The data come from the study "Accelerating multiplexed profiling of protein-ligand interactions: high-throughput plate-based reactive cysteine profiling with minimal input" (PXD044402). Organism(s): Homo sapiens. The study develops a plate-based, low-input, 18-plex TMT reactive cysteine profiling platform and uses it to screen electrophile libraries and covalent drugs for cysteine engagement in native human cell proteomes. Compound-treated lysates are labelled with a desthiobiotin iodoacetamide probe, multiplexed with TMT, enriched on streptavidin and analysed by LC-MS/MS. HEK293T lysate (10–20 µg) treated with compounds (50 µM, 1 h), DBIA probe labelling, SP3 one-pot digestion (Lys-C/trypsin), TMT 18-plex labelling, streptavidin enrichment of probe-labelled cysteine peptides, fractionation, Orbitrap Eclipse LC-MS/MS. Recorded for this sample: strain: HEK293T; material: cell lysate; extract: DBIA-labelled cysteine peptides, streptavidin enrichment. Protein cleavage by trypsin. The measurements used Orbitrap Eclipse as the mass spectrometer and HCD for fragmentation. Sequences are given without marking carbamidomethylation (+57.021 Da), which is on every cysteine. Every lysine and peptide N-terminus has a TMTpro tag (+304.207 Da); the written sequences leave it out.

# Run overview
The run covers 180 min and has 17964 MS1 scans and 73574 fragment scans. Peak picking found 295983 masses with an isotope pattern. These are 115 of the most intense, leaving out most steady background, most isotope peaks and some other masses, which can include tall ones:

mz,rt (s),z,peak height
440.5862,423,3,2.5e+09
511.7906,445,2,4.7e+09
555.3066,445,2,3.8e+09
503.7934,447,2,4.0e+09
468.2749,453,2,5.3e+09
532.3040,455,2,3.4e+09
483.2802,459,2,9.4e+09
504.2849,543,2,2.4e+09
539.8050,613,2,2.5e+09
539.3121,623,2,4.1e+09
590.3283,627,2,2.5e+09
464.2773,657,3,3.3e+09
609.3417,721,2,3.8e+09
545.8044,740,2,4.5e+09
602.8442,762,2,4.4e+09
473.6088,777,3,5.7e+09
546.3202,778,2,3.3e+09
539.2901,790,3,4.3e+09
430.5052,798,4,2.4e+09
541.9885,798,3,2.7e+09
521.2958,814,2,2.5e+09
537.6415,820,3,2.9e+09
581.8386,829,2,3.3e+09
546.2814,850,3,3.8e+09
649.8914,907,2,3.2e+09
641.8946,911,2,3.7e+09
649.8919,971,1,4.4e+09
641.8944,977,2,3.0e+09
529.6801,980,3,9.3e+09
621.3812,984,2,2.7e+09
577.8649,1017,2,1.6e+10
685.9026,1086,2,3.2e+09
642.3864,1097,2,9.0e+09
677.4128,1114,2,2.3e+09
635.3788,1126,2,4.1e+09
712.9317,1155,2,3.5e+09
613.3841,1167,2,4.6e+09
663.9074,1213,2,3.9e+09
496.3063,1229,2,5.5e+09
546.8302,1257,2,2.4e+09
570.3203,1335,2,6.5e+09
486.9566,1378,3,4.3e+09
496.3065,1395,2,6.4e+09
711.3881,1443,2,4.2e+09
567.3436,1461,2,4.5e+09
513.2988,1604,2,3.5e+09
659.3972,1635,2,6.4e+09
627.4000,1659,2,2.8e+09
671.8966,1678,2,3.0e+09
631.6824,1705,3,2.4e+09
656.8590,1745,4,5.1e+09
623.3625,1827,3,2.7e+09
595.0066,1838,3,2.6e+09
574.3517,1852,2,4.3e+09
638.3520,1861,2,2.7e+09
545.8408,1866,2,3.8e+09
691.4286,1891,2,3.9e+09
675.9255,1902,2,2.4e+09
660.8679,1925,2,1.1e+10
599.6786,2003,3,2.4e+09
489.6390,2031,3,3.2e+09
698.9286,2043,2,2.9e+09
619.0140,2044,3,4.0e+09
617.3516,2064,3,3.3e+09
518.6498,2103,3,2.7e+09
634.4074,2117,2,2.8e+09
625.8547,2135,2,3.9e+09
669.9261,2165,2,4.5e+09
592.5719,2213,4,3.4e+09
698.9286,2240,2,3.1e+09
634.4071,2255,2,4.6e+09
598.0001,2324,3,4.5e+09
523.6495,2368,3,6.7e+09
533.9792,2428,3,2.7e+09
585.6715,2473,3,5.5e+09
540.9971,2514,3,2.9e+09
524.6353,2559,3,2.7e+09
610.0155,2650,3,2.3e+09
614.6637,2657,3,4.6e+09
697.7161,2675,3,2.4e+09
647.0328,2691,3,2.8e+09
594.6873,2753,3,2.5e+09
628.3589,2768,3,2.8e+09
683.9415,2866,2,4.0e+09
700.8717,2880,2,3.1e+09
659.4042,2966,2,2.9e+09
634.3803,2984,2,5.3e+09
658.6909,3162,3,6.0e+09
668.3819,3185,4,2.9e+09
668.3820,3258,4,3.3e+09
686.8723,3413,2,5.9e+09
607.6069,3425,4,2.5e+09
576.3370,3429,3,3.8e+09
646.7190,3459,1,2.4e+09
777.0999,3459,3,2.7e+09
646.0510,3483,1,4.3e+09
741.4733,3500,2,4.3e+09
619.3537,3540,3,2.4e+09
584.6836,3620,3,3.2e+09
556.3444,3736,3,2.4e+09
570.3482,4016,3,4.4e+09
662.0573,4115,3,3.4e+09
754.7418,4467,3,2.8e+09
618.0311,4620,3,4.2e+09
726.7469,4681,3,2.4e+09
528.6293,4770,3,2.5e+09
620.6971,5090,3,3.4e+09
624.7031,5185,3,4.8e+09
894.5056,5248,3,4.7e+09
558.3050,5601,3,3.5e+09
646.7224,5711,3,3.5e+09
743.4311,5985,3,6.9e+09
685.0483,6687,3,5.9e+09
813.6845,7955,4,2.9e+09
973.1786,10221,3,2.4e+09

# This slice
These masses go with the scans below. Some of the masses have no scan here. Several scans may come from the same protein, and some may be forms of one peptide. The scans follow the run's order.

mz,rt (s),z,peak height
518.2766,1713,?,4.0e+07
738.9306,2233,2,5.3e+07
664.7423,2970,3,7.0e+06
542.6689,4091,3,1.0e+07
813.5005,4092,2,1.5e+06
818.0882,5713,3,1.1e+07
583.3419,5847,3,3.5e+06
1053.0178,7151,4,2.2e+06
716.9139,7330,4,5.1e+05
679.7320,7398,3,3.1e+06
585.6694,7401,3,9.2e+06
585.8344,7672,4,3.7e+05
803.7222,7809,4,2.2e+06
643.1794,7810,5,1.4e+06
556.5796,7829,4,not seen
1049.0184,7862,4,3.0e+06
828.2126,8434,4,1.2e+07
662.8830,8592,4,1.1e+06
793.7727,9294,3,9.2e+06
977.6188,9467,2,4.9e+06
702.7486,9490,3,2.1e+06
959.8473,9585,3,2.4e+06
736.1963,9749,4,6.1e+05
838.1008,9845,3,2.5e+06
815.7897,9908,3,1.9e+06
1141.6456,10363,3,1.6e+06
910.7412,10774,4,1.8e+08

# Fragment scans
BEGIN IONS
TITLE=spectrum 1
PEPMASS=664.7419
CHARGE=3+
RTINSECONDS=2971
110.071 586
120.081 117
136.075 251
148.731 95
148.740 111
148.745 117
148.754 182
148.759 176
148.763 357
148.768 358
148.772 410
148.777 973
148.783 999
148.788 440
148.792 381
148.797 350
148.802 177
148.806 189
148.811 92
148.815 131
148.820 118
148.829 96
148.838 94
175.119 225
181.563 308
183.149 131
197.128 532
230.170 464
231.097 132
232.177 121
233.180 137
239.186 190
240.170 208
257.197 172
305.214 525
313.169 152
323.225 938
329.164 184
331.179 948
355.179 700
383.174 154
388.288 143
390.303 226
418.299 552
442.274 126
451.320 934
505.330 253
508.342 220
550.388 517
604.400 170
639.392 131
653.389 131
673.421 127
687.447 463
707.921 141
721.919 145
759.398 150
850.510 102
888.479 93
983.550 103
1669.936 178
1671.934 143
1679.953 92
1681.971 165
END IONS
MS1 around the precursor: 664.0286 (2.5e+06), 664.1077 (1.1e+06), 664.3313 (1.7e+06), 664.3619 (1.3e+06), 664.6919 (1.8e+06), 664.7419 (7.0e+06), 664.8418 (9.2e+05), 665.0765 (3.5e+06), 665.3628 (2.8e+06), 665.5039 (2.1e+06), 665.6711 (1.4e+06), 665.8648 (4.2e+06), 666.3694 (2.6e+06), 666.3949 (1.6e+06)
Fragment annotation: nothing assigned
Possible identities: none found

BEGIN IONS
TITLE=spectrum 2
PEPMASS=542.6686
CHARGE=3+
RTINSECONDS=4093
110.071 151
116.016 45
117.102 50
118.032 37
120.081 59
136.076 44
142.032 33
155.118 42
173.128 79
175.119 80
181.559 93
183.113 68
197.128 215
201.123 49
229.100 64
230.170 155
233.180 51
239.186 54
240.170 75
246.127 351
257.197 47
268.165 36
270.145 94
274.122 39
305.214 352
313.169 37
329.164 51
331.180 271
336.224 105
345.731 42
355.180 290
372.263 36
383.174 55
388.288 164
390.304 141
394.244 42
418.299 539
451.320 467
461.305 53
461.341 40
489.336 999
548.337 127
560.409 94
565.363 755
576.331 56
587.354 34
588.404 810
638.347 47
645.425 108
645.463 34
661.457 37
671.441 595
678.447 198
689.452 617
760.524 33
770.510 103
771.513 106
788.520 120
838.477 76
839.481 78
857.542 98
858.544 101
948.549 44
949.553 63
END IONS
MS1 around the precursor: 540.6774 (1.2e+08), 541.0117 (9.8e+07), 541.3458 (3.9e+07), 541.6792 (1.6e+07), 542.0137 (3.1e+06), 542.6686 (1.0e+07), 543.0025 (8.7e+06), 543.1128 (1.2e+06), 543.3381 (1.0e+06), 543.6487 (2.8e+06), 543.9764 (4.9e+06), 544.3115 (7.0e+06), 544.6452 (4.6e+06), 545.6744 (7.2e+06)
Fragment annotation: y1 451.32, y2 565.36, y3 678.45, y4 838.48, b1 418.30, b2 489.34, b3 588.40, b4 689.45, b5 788.52, b6 948.55, y2-NH3 548.34, b4-H2O 671.44, b5-H2O 770.51, a1 390.30, a2 461.34, a3 560.41, a4 661.46, a5 760.52, int(VT-CO) 173.13, int(VT-H2O) 183.11, int(VT) 201.12, int(CI-CO) 246.13, int(CI) 274.12, cleaved tag 305.21, y4 13C 839.48
Possible identities:
1. LAVTVCINK (0.99)

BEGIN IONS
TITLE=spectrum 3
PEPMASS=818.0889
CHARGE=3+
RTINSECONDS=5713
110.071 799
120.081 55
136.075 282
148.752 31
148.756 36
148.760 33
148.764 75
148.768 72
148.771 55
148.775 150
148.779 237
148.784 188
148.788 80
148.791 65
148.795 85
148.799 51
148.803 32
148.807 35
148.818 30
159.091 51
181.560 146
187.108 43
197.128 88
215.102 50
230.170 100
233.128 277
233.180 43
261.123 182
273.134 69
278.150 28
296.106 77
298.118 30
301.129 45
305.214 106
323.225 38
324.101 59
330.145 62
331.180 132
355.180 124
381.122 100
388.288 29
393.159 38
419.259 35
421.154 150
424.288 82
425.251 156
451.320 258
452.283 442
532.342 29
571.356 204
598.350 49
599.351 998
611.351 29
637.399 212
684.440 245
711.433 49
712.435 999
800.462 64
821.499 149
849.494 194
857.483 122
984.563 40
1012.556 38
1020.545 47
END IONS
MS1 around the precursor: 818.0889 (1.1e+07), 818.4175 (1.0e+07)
Fragment annotation: y1 451.32, y2 637.40, y3 800.46, y4 857.48, y5 1020.55, b1 452.28, b2 599.35, b3 712.44, b4 849.49, b4 2+ 425.25, b5 1012.56, a1 424.29, a2 571.36, a3 684.44, a4 821.50, a5 984.56, int(YP-CO) 233.13, int(YP) 261.12, int(HY-CO) 273.13, int(YC-CO) 296.11, int(HY) 301.13, int(YC) 324.10, int(CYG) 381.12, int(PYC) 421.15, H immonium 110.07, F immonium 120.08, Y immonium 136.08, W immonium 159.09, cleaved tag 305.21
Possible identities:
1. FFIHYPYCYGYWK (0.99)

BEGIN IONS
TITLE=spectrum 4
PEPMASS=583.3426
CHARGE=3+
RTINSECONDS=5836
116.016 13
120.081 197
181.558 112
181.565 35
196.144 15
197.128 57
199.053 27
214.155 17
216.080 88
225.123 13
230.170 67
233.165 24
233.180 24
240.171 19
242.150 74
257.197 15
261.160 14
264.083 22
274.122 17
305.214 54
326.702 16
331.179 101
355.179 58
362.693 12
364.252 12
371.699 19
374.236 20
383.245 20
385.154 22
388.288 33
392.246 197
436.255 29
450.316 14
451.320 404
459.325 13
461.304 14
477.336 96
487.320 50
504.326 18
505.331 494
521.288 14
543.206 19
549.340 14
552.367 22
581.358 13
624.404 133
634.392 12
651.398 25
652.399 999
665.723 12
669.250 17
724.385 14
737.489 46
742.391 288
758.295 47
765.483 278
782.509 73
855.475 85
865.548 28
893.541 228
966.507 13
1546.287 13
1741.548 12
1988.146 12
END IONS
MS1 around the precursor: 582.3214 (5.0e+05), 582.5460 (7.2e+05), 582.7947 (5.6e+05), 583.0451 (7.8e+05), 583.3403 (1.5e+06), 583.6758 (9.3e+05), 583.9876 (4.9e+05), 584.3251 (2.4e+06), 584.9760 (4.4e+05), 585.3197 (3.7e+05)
Fragment annotation: y1 451.32, y3 742.39, y3 2+ 371.70, y4 855.48, b1 392.25, b2 505.33, b3 652.40, b4 765.48, b5 893.54, y3-H2O 724.39, y5-NH3 966.51, b2-H2O 487.32, b3-H2O 634.39, a1 364.25, a2 477.34, a3 624.40, a4 737.49, a5 865.55, int(LQ-CO) 214.16, int(IF-CO) 233.17, int(LQ) 242.15, int(IF) 261.16, int(IC) 274.12, F immonium 120.08, cleaved tag 305.21
Possible identities:
1. SIFLQICMK (0.99)

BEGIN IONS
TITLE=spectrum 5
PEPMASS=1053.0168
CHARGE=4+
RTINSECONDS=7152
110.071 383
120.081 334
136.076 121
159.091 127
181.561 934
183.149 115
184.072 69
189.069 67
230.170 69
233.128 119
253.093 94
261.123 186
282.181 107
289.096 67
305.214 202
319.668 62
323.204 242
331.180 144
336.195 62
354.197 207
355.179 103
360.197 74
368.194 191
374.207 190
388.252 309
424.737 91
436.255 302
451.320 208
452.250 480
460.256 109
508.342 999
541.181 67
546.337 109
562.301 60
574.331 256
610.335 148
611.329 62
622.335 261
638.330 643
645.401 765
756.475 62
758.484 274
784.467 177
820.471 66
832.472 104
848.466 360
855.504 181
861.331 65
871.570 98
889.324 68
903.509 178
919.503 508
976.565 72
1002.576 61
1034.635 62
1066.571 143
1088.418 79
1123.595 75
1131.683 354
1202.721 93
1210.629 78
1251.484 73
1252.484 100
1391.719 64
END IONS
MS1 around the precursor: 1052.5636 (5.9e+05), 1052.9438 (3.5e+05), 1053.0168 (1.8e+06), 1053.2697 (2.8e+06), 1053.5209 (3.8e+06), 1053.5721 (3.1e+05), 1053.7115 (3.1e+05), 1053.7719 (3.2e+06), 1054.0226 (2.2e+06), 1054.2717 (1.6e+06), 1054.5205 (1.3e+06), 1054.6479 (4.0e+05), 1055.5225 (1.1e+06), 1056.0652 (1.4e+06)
Fragment annotation: y1 451.32, y2 508.34, y3 645.40, y3 2+ 323.20, y4 758.48, y5 871.57, y6 1034.64, y7 1131.68, y8 1202.72, b1 452.25, b2 638.33, b4 848.47, b5 919.50, b6 1066.57, b7 1123.60, b8 1210.63, b2-CH4SO 574.33, b4-CH4SO 784.47, b5-CH4SO 855.50, b6-CH4SO 1002.58, b11-CH4SO 1391.72, a2 610.34, a4 820.47, int(GM) 189.07, int(PY-CO) 233.13, int(HD) 253.09, int(PY) 261.12, int(PLA) 282.18, int(CQ) 289.10, int(PYL) 374.21, int(CQHD) 541.18, H immonium 110.07, F immonium 120.08, Y immonium 136.08, W immonium 159.09, cleaved tag 305.21
Possible identities:
1. M[Oxidation]WPLAFGSGMGLGMAYSNCQHDFQAPYLLHGK (0.90)

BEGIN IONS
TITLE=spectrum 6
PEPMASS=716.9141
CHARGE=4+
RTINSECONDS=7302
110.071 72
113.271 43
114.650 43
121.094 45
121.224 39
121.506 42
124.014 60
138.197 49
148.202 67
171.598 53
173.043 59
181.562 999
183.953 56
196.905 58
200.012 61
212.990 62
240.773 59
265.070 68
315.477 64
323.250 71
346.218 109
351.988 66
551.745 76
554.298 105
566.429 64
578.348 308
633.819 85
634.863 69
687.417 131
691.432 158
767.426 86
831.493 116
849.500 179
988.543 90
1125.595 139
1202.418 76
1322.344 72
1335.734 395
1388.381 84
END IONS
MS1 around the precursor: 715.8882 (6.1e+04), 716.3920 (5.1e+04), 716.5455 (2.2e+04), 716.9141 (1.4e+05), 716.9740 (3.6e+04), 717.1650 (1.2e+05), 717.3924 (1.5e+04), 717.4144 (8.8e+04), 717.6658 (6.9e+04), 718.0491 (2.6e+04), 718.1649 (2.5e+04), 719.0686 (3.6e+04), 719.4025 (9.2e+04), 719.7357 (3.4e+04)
Fragment annotation: y7 687.42, y10 988.54, y11 1125.60, y13 1335.73, b3 578.35, b4 691.43, b6 849.50, y11-H2O 2+ 554.30, b6-H2O 831.49, H immonium 110.07
Possible identities:
1. SSVIASLLFAVHPIHTEAVTGVVGR (0.90)

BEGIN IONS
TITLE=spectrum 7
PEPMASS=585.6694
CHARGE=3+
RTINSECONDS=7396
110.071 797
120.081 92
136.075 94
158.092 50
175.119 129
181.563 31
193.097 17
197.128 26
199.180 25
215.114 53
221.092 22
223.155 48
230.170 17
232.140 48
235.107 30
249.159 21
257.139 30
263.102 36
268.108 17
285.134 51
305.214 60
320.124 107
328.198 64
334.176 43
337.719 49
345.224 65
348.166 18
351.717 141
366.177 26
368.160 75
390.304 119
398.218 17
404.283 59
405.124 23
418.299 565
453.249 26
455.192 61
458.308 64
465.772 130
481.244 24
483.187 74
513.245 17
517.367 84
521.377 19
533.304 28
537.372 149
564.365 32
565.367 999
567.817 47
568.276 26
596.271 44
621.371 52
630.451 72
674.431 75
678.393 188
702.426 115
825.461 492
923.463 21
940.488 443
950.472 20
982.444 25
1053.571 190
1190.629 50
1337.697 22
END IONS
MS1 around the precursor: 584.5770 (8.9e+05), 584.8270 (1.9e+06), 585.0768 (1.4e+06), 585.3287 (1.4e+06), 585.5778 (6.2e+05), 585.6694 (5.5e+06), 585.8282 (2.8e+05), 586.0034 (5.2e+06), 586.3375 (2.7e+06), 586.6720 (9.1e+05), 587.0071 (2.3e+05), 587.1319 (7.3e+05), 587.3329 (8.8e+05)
Fragment annotation: y1 175.12, y2 232.14, y3 345.22, y4 458.31, y5 621.37, y6 678.39, y7 825.46, y8 940.49, y9 1053.57, y10 1190.63, y11 1337.70, b1 418.30, b2 565.37, b3 702.43, b3 2+ 351.72, b5 2+ 465.77, b7 2+ 567.82, y1-NH3 158.09, y2-NH3 215.11, y3-NH3 328.20, y8-NH3 923.46, a1 390.30, a2 537.37, a3 674.43, int(GY-CO) 193.10, int(GY) 221.09, int(DF-CO) 235.11, int(FH-CO) 257.14, int(DF) 263.10, int(FH) 285.13, int(DFG) 320.12, int(GYI) 334.18, int(HID) 366.18, int(FGY) 368.16, int(FHI) 398.22, int(FGYI) 481.24, int(DFGY) 483.19, int(FHID) 513.25, H immonium 110.07, F immonium 120.08, Y immonium 136.08, cleaved tag 305.21
Possible identities:
1. LFHIDFGYILGR (0.99)

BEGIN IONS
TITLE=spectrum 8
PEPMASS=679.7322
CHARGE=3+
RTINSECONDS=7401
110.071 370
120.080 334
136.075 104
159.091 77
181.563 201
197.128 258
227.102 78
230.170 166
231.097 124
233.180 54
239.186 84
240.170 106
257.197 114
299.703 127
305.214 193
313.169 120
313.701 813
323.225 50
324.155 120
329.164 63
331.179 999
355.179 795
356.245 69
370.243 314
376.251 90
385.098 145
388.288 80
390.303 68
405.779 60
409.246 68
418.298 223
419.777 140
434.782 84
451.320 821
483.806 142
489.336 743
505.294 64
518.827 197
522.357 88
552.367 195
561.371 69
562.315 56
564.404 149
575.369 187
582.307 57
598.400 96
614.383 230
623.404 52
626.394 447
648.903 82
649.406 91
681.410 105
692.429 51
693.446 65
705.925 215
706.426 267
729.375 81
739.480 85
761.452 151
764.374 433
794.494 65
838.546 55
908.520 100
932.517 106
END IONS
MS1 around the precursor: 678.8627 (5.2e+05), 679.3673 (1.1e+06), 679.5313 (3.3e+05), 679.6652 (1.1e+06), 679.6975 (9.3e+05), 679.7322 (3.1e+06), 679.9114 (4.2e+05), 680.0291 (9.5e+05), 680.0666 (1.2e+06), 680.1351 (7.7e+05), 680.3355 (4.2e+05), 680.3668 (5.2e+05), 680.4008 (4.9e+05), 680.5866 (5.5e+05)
Fragment annotation: y1 451.32, y2 614.38, y3 761.45, y4 908.52, b1 418.30, b2 489.34, b3 626.39, b3 2+ 313.70, b4 739.48, b4 2+ 370.24, b5 838.55, b5 2+ 419.78, b6 2+ 483.81, a1 390.30, a3 598.40, H immonium 110.07, F immonium 120.08, Y immonium 136.08, cleaved tag 305.21
Possible identities:
1. IAHLVQYFFYK (0.99)

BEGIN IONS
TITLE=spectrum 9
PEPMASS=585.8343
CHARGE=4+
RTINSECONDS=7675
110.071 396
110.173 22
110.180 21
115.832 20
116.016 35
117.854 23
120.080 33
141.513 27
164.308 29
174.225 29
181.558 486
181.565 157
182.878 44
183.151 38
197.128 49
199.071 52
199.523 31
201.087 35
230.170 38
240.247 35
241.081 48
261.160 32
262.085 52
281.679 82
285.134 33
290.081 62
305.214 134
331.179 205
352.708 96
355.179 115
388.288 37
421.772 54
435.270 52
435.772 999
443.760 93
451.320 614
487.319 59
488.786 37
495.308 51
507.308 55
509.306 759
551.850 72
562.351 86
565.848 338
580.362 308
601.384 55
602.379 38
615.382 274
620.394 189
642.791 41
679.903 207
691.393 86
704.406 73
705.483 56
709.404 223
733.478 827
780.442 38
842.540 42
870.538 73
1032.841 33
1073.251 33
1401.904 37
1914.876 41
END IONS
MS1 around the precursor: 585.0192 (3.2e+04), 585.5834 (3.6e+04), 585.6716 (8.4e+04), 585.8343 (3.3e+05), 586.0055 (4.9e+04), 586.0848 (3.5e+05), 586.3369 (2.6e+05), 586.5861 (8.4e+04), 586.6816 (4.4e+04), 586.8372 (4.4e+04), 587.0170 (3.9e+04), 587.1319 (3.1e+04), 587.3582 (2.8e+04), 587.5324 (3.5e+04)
Fragment annotation: y1 451.32, y2 580.36, y3 709.40, b2 507.31, b3 620.39, b4 733.48, b5 870.54, b5 2+ 435.77, b6 2+ 509.31, b7 2+ 565.85, b8 2+ 615.38, b9 2+ 679.90, y2-H2O 562.35, y2-H2O 2+ 281.68, y3-H2O 691.39, b3-H2O 602.38, a4 705.48, a5 842.54, int(FL) 261.16, int(CE-CO) 262.09, int(HF) 285.13, int(CE) 290.08, H immonium 110.07, F immonium 120.08, cleaved tag 305.21
Possible identities:
1. TTLLHFLVEICEEK (0.99)

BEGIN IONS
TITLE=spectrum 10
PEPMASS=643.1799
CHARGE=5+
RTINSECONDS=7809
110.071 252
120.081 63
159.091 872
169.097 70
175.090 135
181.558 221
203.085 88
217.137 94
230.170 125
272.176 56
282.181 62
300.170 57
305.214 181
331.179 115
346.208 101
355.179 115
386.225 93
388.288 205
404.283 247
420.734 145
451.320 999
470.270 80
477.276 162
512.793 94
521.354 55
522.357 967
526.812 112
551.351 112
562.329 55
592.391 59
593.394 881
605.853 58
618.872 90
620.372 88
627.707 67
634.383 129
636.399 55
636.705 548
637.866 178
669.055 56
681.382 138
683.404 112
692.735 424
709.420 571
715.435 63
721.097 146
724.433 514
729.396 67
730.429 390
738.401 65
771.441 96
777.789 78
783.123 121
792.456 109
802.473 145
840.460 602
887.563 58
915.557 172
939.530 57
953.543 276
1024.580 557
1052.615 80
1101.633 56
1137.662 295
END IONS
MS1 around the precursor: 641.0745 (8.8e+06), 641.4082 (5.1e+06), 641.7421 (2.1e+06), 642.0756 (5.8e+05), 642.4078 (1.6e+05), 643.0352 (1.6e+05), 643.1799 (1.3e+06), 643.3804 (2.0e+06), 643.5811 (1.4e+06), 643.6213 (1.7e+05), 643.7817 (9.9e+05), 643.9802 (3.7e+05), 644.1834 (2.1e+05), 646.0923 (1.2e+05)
Fragment annotation: y1 451.32, y2 522.36, y3 593.39, y4 724.43, b1 404.28, b2 551.35, b4 709.42, b5 840.46, b6 953.54, b7 1024.58, b8 1137.66, b9 2+ 637.87, b10 2+ 681.38, b11 2+ 738.40, b12 3+ 636.71, b13 3+ 669.06, b14 3+ 692.74, b15 3+ 730.43, b16 3+ 792.46, b3-H2O 620.37, b11-H2O 2+ 729.40, int(PA) 169.10, int(AM-CO) 175.09, int(AM) 203.09, int(LW-CO) 272.18, int(PAL) 282.18, int(LW) 300.17, int(SNK) 634.38, int(HSNK) 771.44, H immonium 110.07, F immonium 120.08, W immonium 159.09, cleaved tag 305.21
Possible identities:
1. VFSAMLAIHSNKPALWIMAAK (0.99)

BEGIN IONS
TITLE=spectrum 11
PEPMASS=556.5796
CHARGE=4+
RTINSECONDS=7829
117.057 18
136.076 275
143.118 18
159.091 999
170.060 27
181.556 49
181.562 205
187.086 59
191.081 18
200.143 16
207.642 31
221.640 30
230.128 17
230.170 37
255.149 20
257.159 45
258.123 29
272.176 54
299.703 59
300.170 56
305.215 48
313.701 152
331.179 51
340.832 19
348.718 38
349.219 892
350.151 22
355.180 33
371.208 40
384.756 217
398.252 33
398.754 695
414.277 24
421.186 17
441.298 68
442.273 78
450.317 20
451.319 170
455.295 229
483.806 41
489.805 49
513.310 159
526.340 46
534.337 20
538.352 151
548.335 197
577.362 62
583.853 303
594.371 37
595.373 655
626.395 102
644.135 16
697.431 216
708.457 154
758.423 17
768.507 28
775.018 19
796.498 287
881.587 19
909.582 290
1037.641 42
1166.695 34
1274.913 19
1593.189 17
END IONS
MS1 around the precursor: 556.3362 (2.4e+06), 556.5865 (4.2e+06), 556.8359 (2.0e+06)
Fragment annotation: y1 451.32, y2 538.35, y3 595.37, y4 708.46, b1 442.27, b1 2+ 221.64, b2 513.31, b2 2+ 257.16, b3 626.40, b3 2+ 313.70, b4 697.43, b4 2+ 349.22, b5 796.50, b5 2+ 398.75, b6 909.58, b6 2+ 455.30, b7 2+ 548.34, b8 1166.70, b8 2+ 583.85, b10 2+ 758.42, y3-H2O 577.36, a1 414.28, a5 768.51, a6 881.59, int(WA-CO) 230.13, int(WA) 258.12, int(IW-CO) 272.18, int(IW) 300.17, int(YW) 350.15, int(IWA) 371.21, int(WAY) 421.19, Y immonium 136.08, W immonium 159.09, cleaved tag 305.22
Possible identities:
1. HAIAVIWAYWLGSK (0.99)

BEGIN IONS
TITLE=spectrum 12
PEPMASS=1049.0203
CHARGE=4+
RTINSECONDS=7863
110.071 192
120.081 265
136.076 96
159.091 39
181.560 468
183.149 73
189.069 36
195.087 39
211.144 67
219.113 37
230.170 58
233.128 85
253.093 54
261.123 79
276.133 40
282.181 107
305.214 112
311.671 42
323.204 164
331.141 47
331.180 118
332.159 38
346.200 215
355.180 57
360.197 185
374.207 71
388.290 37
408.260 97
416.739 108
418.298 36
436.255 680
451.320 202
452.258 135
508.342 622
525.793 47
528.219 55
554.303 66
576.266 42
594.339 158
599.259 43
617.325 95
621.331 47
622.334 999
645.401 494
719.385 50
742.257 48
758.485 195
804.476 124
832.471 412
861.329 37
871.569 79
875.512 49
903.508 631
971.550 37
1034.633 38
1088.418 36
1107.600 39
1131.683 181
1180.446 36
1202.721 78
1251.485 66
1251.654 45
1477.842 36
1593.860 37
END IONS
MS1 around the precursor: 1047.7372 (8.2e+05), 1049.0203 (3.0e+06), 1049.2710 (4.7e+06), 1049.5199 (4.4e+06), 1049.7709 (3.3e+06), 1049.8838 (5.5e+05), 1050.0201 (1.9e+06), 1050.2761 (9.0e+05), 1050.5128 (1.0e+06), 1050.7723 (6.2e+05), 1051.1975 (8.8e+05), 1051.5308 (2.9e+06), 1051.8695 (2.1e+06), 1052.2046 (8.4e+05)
Compared with scan 5, the neutral mass is about 15.99 Da lighter. The peaks in common include that scan's y2, y3, y3 2+, y4, y5, y6, y7 and y8. Moved by the same mass: that scan's b1 to 436.26, b2 to 622.33, b4 to 832.47, b5 to 903.51, b7 to 1107.60.
Fragment annotation: y1 451.32, y2 508.34, y3 645.40, y3 2+ 323.20, y4 758.49, y5 871.57, y6 1034.63, y7 1131.68, y8 1202.72, y10 1477.84, b1 436.26, b2 622.33, b3 719.39, b4 832.47, b5 903.51, b7 1107.60, b9 1251.65, a1 408.26, a2 594.34, a4 804.48, a5 875.51, int(PL-CO) 183.15, int(GM) 189.07, int(HG) 195.09, int(PL) 211.14, int(AF) 219.11, int(PY-CO) 233.13, int(HD) 253.09, int(PY) 261.12, int(FQ) 276.13, int(PLA) 282.18, int(APY) 332.16, int(PYL) 374.21, int(QHDF) 528.22, H immonium 110.07, F immonium 120.08, Y immonium 136.08, W immonium 159.09, cleaved tag 305.21
Possible identities:
1. MWPLAFGSGMGLGMAYSNCQHDFQAPYLLHGK (0.99)

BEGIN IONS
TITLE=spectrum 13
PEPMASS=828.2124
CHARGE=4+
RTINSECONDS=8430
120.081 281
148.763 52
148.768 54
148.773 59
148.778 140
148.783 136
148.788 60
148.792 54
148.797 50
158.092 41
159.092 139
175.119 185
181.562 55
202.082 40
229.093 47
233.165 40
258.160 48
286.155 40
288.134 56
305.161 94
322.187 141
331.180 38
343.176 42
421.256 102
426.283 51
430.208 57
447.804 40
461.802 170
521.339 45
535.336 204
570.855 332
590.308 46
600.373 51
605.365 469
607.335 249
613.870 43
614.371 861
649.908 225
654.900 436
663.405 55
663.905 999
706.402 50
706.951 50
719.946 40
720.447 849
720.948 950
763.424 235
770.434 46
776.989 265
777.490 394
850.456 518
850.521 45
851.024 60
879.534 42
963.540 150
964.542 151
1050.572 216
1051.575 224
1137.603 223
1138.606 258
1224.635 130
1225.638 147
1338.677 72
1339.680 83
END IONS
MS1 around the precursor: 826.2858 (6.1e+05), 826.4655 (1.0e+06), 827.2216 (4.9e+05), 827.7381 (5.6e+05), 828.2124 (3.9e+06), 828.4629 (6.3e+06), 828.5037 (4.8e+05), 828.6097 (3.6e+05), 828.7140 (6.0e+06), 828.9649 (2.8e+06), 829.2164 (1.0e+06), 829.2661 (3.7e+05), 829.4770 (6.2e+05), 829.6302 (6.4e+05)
Fragment annotation: y1 175.12, y2 322.19, y3 421.26, y4 607.34, y5 706.40, y6 763.42, y7 850.46, y8 963.54, y9 1050.57, y10 1137.60, y11 1224.64, y12 1338.68, b2 2+ 426.28, b3 2+ 461.80, b4 2+ 535.34, b5 2+ 570.86, b6 2+ 614.37, b7 2+ 663.91, b8 2+ 720.45, b9 2+ 776.99, b10 2+ 850.52, y1-NH3 158.09, y2-NH3 305.16, y4-NH3 590.31, b6-H2O 2+ 605.37, b7-H2O 2+ 654.90, int(NS) 202.08, int(NN) 229.09, int(VW-CO) 258.16, int(VW) 286.16, int(GVW) 343.18, int(SGVW) 430.21, F immonium 120.08, W immonium 159.09, b8 2+ 13C 720.95, b9 2+ 13C 777.49, b10 2+ 13C 851.02, y8 13C 964.54, y9 13C 1051.58, y10 13C 1138.61, y11 13C 1225.64, y12 13C 1339.68
Possible identities:
1. KNAFASVILFGTNNSSSISGVWVFR (0.99)

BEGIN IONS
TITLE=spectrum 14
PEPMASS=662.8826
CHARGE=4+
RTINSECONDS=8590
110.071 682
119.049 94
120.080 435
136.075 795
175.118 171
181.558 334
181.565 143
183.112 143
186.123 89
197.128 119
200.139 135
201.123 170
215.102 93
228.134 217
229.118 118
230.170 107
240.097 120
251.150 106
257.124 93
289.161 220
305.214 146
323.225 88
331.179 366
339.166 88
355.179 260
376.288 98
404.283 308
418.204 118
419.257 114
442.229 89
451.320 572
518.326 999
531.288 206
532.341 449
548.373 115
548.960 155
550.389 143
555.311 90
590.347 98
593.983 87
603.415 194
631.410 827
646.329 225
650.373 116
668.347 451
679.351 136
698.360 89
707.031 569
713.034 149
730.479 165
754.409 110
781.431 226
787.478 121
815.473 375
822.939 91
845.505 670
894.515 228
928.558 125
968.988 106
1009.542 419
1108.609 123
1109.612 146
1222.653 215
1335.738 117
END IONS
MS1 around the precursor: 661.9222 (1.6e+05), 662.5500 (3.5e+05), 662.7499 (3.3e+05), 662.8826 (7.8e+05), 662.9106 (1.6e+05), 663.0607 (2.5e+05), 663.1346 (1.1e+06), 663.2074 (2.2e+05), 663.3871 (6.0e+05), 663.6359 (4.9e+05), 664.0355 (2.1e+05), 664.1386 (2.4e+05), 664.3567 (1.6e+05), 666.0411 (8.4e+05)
Fragment annotation: y1 175.12, y2 289.16, y3 418.20, y4 531.29, y5 668.35, y6 781.43, y7 894.52, y8 1009.54, y9 1108.61, y10 1222.65, y11 1335.74, b1 404.28, b2 518.33, b3 631.41, b4 730.48, b5 845.51, a1 376.29, a3 603.42, int(NI-CO) 200.14, int(DL-CO) 201.12, int(VD) 215.10, int(NI) 228.13, int(DL) 229.12, int(IH) 251.15, int(QQ) 257.12, int(NIVD) 442.23, H immonium 110.07, cleaved tag 305.21, y9 13C 1109.61
Possible identities:
1. VNIVDLQQVINVDLIHIENR (0.99)

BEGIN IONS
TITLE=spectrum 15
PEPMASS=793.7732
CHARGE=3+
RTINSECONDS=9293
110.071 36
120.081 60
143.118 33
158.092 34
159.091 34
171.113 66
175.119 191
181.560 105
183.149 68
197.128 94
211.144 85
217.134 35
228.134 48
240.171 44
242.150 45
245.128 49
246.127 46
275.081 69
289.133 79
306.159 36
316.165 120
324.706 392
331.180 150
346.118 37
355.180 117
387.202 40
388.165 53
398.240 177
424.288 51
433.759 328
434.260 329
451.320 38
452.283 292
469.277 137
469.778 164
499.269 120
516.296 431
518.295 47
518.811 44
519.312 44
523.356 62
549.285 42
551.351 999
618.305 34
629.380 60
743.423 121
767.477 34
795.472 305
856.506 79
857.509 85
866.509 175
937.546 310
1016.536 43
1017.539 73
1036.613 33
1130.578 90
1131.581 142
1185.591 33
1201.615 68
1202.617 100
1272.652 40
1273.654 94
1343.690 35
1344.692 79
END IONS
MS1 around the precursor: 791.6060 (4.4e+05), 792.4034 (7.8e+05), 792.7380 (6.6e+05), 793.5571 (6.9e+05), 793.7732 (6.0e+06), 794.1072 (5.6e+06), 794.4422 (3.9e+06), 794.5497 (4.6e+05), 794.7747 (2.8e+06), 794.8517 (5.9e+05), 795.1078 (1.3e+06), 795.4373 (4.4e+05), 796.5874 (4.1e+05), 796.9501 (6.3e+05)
Fragment annotation: y1 175.12, y2 306.16, y4 516.30, y5 629.38, y6 743.42, y7 856.51, y8 1016.54, y9 1130.58, y10 1201.62, y11 1272.65, y12 1343.69, b1 452.28, b2 551.35, b4 795.47, b5 866.51, b6 937.55, b7 1036.61, y1-NH3 158.09, y2-NH3 289.13, y4-NH3 499.27, a1 424.29, a2 523.36, a4 767.48, int(AV-CO) 143.12, int(AV) 171.11, int(IP-CO) 183.15, int(VP) 197.13, int(IP) 211.14, int(PF-CO) 217.13, int(IN) 228.13, int(AAV) 242.15, int(PF) 245.13, int(NC) 275.08, int(PFA) 316.17, int(ANC) 346.12, int(PFAA) 387.20, int(NCI) 388.17, F immonium 120.08, y7 13C 857.51, y10 13C 1202.62
Possible identities:
1. FVPFAAVAAANCINIPLMR (0.99)

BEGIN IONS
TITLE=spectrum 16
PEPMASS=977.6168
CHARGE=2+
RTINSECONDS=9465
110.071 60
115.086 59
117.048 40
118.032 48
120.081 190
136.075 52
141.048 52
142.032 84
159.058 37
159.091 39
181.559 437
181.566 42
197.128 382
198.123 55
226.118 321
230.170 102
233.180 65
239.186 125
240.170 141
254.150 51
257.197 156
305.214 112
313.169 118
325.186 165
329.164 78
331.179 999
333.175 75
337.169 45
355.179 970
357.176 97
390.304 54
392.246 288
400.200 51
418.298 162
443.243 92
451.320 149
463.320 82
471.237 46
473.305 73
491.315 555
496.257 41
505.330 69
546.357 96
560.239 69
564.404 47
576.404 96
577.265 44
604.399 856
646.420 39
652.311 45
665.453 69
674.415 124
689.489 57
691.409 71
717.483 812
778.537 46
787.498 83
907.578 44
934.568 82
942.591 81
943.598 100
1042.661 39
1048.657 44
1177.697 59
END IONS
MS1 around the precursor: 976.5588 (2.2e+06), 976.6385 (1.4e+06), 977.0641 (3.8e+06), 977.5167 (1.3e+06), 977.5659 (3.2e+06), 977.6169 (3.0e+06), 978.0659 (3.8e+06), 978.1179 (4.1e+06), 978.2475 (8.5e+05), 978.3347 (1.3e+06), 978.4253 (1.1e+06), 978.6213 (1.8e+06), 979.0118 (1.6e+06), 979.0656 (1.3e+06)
Fragment annotation: y1 451.32, y2 564.40, y3 665.45, y4 778.54, y5 907.58, b1 418.30, b2 546.36, b3 674.42, b4 787.50, b5 934.57, a1 390.30, a3 646.42, F immonium 120.08, cleaved tag 305.21
Possible identities:
1. LQQIFIELTLK (0.60)
2. LQQLFIELTLK (0.30)

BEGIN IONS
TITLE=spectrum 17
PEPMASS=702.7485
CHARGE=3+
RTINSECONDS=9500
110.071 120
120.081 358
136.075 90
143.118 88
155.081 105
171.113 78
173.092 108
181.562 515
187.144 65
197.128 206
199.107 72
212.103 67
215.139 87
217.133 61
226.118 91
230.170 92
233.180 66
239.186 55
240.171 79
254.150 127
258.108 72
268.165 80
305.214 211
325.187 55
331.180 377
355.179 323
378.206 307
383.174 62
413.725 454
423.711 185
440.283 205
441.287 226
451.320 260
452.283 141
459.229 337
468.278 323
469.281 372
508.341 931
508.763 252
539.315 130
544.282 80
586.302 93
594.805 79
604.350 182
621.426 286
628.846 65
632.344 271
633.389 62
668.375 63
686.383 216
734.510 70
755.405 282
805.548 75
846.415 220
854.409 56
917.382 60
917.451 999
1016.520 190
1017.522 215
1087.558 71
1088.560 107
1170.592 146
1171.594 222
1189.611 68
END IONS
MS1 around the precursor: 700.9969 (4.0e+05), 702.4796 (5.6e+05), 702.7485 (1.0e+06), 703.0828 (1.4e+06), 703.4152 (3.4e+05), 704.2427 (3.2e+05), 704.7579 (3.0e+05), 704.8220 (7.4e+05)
Fragment annotation: y1 451.32, y2 508.34, y3 621.43, y4 734.51, y5 805.55, b1 452.28, b2 539.32, b3 686.38, b4 846.42, b5 917.45, b6 1016.52, b7 1087.56, b3-H2O 668.38, b8-H2O 1170.59, F immonium 120.08, cleaved tag 305.21, b6 13C 1017.52
Possible identities:
1. FSFCAVATLALLGK (0.99)

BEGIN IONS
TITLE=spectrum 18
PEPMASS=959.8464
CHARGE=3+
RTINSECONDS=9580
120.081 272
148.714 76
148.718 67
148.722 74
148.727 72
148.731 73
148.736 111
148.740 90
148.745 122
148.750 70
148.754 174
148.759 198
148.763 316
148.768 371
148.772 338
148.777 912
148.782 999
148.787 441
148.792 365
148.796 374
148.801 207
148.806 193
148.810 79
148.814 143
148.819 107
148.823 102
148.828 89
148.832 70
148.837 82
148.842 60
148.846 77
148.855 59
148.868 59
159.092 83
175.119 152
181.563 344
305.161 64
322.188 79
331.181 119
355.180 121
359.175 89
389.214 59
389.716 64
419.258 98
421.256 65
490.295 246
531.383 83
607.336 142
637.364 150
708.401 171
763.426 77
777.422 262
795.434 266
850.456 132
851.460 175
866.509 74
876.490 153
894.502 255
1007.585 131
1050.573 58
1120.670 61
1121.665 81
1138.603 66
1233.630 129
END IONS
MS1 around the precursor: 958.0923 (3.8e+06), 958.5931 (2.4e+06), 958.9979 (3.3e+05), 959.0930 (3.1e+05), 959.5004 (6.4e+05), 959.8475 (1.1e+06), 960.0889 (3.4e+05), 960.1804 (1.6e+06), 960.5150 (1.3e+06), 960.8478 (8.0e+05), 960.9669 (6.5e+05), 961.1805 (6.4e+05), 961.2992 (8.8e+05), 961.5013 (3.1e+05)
Relative to scan 13, the neutral mass is about 432.30 Da lighter. Recurring here: that scan's y1, y2, y3, y4, y6, y7 and y9.
Fragment annotation: y1 175.12, y2 322.19, y3 421.26, y4 607.34, y6 763.43, y7 850.46, y9 1050.57, b1 419.26, b2 490.30, b3 637.36, b4 708.40, b5 795.43, b6 894.50, b7 1007.59, b8 1120.67, y2-NH3 305.16, b5-H2O 777.42, b6-H2O 876.49, a6 866.51, F immonium 120.08, W immonium 159.09, b8 13C 1121.67
Possible identities:
1. NAFASVILFGTNNSSSISGVWVFR (0.99)

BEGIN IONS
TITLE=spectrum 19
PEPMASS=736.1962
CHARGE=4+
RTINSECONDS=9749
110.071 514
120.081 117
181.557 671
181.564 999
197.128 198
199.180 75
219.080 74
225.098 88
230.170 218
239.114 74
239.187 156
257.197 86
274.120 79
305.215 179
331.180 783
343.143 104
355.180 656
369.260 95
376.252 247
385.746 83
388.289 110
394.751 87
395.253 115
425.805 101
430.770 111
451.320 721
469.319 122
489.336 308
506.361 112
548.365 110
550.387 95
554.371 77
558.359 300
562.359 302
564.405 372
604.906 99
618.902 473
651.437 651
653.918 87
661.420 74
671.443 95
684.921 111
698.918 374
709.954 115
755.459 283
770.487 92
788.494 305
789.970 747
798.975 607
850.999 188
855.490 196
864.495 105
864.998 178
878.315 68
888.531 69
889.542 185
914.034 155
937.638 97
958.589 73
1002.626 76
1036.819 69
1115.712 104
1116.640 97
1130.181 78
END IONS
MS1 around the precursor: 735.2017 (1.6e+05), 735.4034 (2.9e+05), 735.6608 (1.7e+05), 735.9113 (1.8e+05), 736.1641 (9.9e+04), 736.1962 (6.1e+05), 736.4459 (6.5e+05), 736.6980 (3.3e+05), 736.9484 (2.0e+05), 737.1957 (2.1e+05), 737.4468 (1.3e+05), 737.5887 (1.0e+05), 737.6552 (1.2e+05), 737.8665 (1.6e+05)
Fragment annotation: y1 451.32, y2 564.41, y3 651.44, y4 788.49, y4 2+ 394.75, y5 889.54, y6 1002.63, y7 1115.71, y7 2+ 558.36, b1 2+ 369.26, b2 2+ 425.81, b3 937.64, b3 2+ 469.32, b4 2+ 562.36, b5 2+ 618.90, b6 2+ 698.92, b7 2+ 755.46, b8 2+ 798.98, b9 2+ 864.50, b10 2+ 914.03, y4-H2O 770.49, y4-H2O 2+ 385.75, b8-H2O 2+ 789.97, b9-H2O 2+ 855.49, int(SM) 219.08, int(HS) 225.10, int(TH) 239.11, int(SW) 274.12, H immonium 110.07, cleaved tag 305.22, b9 2+ 13C 865.00
Possible identities:
1. KLSWICLSMVILTHSLK (0.99)

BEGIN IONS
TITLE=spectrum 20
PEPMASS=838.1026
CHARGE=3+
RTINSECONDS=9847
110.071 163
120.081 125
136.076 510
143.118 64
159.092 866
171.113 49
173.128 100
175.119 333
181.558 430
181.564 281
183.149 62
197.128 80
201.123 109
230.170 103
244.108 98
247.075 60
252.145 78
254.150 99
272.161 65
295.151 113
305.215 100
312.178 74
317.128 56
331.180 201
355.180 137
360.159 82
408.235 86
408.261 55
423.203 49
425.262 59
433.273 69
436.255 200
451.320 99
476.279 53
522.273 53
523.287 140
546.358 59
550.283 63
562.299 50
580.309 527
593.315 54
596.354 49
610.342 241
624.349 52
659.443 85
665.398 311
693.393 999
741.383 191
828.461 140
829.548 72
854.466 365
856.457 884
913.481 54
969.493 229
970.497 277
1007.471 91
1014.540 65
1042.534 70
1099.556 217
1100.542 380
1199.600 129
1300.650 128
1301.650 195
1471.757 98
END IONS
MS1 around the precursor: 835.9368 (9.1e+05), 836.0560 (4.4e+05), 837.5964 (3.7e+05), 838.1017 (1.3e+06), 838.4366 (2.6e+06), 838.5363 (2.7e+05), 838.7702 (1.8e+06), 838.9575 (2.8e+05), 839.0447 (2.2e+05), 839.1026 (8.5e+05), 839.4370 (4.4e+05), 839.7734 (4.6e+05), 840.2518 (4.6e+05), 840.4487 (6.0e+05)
Fragment annotation: y1 175.12, y2 312.18, y3 425.26, y5 610.34, y6 741.38, y7 854.47, y8 969.49, y9 1100.54, y10 1199.60, y11 1300.65, b1 436.26, b2 523.29, b3 580.31, b4 693.39, b5 856.46, b6 1042.53, b7 1099.56, y2-NH3 295.15, y3-NH3 408.24, y5-NH3 593.32, b3-H2O 562.30, a1 408.26, a4 665.40, a5 828.46, a6 1014.54, int(GI-CO) 143.12, int(GI) 171.11, int(TV-CO) 173.13, int(TV) 201.12, int(WG) 244.11, int(MD) 247.08, int(GLT-H2O) 254.15, int(GLT) 272.16, int(MGQ) 317.13, int(MDL) 360.16, H immonium 110.07, Y immonium 136.08, W immonium 159.09, cleaved tag 305.22, y8 13C 970.50, y11 13C 1301.65
Possible identities:
1. MSGIYWGLTVMDLMGQLHR (0.99)

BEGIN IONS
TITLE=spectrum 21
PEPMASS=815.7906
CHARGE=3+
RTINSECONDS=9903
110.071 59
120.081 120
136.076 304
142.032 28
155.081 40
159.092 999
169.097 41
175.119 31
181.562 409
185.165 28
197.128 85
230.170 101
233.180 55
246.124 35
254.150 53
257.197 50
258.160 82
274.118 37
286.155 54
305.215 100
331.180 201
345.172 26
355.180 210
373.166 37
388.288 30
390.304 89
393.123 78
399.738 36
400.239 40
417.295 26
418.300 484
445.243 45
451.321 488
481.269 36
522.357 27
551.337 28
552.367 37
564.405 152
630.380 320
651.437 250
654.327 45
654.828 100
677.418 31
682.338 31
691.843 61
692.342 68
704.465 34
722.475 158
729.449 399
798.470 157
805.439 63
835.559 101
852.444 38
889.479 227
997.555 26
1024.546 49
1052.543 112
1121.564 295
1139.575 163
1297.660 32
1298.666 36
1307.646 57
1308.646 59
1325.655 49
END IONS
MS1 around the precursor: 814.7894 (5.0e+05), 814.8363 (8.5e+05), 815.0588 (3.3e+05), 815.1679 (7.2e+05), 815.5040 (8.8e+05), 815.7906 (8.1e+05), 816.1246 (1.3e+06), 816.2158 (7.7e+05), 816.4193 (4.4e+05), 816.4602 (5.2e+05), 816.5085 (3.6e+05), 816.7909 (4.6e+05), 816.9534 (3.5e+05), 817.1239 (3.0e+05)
Fragment annotation: y1 451.32, y2 564.41, y3 651.44, y4 722.48, y5 835.56, b1 418.30, b3 630.38, b4 729.45, b5 889.48, b6 1052.54, b7 1139.58, b8 1325.66, y4-H2O 704.47, b7-H2O 1121.56, b8-H2O 1307.65, a1 390.30, a6 1024.55, a8 1297.66, int(SW-CO) 246.12, int(WV-CO) 258.16, int(SW) 274.12, int(WV) 286.16, int(WW-CO) 345.17, int(WW) 373.17, Y immonium 136.08, W immonium 159.09, cleaved tag 305.22, a8 13C 1298.67, b8-H2O 13C 1308.65
Possible identities:
1. LPDVCYSWWVLASLK (0.99)

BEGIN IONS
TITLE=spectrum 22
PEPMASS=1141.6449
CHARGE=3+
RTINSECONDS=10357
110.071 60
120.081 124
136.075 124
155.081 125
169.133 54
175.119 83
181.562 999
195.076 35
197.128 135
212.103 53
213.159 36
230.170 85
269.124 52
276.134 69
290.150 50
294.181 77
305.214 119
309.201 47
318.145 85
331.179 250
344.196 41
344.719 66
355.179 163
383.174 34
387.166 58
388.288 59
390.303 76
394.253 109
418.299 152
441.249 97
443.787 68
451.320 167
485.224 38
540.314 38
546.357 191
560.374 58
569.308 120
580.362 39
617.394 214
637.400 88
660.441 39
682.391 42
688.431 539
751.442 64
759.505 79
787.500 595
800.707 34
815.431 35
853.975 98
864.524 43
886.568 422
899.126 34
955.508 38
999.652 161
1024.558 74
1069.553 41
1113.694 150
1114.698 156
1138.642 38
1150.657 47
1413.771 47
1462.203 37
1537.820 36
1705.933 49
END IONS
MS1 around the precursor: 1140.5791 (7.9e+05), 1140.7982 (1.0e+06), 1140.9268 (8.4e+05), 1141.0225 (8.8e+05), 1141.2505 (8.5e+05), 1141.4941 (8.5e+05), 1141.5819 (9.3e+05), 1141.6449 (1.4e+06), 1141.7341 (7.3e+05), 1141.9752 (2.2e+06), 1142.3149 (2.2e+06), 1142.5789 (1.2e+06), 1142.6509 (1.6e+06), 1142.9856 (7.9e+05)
Fragment annotation: y1 451.32, y2 637.40, y3 751.44, y4 864.52, y5 1024.56, y11 1705.93, b1 418.30, b2 546.36, b3 617.39, b4 688.43, b5 787.50, b6 886.57, b7 999.65, b8 1113.69, a1 390.30, a4 660.44, a5 759.51, int(PG) 155.08, int(PV-CO) 169.13, int(PV) 197.13, int(NP) 212.10, int(VL) 213.16, int(NPG) 269.12, int(FQ) 276.13, int(PPV) 294.18, int(PGY) 318.15, int(PVF) 344.20, int(PPVF) 441.25, int(PPVFQ) 569.31, int(PPVFQL) 682.39, F immonium 120.08, Y immonium 136.08, cleaved tag 305.21, b8 13C 1114.70
Possible identities:
1. LQAAVVLNPGYSSIPPVFQLCLNWK (0.99)

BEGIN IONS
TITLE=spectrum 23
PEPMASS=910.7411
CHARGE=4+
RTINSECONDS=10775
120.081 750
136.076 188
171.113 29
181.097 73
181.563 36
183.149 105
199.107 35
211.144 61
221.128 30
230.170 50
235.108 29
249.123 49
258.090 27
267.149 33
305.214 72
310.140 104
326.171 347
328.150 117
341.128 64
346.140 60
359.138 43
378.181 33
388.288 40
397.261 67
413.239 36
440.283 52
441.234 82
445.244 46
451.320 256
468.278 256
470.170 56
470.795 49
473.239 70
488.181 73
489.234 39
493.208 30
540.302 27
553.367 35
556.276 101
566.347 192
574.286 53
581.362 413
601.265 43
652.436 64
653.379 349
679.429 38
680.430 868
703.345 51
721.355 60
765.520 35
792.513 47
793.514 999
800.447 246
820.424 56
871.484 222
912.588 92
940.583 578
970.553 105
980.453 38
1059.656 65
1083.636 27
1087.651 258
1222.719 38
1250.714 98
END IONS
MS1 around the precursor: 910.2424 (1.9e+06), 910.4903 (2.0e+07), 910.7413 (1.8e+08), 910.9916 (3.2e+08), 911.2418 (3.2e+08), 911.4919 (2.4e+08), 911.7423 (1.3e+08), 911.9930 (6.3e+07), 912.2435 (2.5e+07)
Fragment annotation: y1 451.32, y2 566.35, y3 653.38, y4 800.45, y5 871.48, y6 970.55, y7 1083.64, b1 468.28, b2 581.36, b3 680.43, b4 793.51, b5 940.58, b6 1087.65, b7 1250.71, a1 440.28, a2 553.37, a3 652.44, a4 765.52, a5 912.59, a6 1059.66, a7 1222.72, int(VA) 171.11, int(PT-H2O) 181.10, int(PL-CO) 183.15, int(PT) 199.11, int(PL) 211.14, int(FT-CO) 221.13, int(FS) 235.11, int(FT) 249.12, int(CP) 258.09, int(PTE-H2O) 310.14, int(PLD) 326.17, int(PTE) 328.15, int(CPT-H2O) 341.13, int(CPT) 359.14, int(EIVA) 413.24, int(PTEI) 441.23, int(PLDF) 473.24, int(CPTE) 488.18, int(YPLD) 489.23, int(PTEIV) 540.30, int(PLDFT) 574.29, int(PLDFTF) 721.36, F immonium 120.08, Y immonium 136.08, cleaved tag 305.21
Possible identities:
1. YLVLFFYPLDFTFVCPTEIVAFSDK (0.99)

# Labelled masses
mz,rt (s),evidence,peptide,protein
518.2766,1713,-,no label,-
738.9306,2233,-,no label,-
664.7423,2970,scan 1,no label,-
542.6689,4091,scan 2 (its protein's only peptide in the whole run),LAVTVCINK,EFTUD2 (rests on one peptide)
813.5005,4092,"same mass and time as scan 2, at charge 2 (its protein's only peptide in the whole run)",LAVTVCINK,EFTUD2 (rests on one peptide)
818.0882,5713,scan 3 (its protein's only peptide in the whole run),FFIHYPYCYGYWK,PRPF39 (rests on one peptide)
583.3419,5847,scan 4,SIFLQICMK,ATP11C
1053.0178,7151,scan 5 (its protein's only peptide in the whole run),M[Oxidation]WPLAFGSGMGLGMAYSNCQHDFQAPYLLHGK,MICOS10 (rests on one peptide)
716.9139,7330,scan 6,SSVIASLLFAVHPIHTEAVTGVVGR,TMTC3
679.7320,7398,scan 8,IAHLVQYFFYK,ATP11C
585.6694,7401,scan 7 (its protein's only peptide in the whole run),LFHIDFGYILGR,PIK3C3 (rests on one peptide)
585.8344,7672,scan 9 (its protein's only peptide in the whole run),TTLLHFLVEICEEK,DIAPH3 (rests on one peptide)
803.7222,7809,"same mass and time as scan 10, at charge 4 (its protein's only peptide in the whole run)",VFSAMLAIHSNKPALWIMAAK,UTP6 (rests on one peptide)
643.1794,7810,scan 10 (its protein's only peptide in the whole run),VFSAMLAIHSNKPALWIMAAK,UTP6 (rests on one peptide)
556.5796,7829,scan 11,HAIAVIWAYWLGSK,MYO1B
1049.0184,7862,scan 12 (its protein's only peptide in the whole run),MWPLAFGSGMGLGMAYSNCQHDFQAPYLLHGK,MICOS10 (rests on one peptide)
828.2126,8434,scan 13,KNAFASVILFGTNNSSSISGVWVFR,EEF1G
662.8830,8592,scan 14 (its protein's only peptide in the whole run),VNIVDLQQVINVDLIHIENR,UFL1 (rests on one peptide)
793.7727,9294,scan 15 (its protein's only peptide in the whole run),FVPFAAVAAANCINIPLMR,SFXN1 (or a close relative) (rests on one peptide)
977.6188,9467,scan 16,LQQIFIELTLK (I or L uncertain),MYO1B (or a close relative)
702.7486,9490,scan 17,FSFCAVATLALLGK,RABGGTB
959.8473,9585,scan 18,NAFASVILFGTNNSSSISGVWVFR,EEF1G
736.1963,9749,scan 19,KLSWICLSMVILTHSLK,TMTC3
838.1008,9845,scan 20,MSGIYWGLTVMDLMGQLHR,RABGGTB
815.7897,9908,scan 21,LPDVCYSWWVLASLK,RABGGTB
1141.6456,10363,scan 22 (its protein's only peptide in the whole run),LQAAVVLNPGYSSIPPVFQLCLNWK,THOC5 (rests on one peptide)
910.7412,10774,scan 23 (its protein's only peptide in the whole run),YLVLFFYPLDFTFVCPTEIVAFSDK,PRDX3 (rests on one peptide)

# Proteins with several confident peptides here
- Scans 4 and 8: 2 peptides of Phospholipid-transporting ATPase IG (ATP11C, Q8NB49). These scans cover residues 776-784 and 873-883 of its 1132 residues.
- Scans 6 and 19: 2 peptides of Protein O-mannosyl-transferase TMTC3 (TMTC3, Q6ZXV5). These scans cover residues 119-143 and 404-420 of its 915 residues.
- Scans 11 and 16: 2 peptides of Unconventional myosin-Ib (MYO1B, O43795). These scans cover residues 411-421 and 810-823 of its 1136 residues. 1 of the peptides could also come from a close relative.
- Scans 13 and 18: 2 peptides of Elongation factor 1-gamma (EEF1G, P26641). These scans cover residues 354-378 of its 437 residues.
- Scans 17, 20 and 21: 3 peptides of Geranylgeranyl transferase type-2 subunit beta (RABGGTB, P53611). These scans cover residues 47-65, 145-158 and 236-250 of its 331 residues.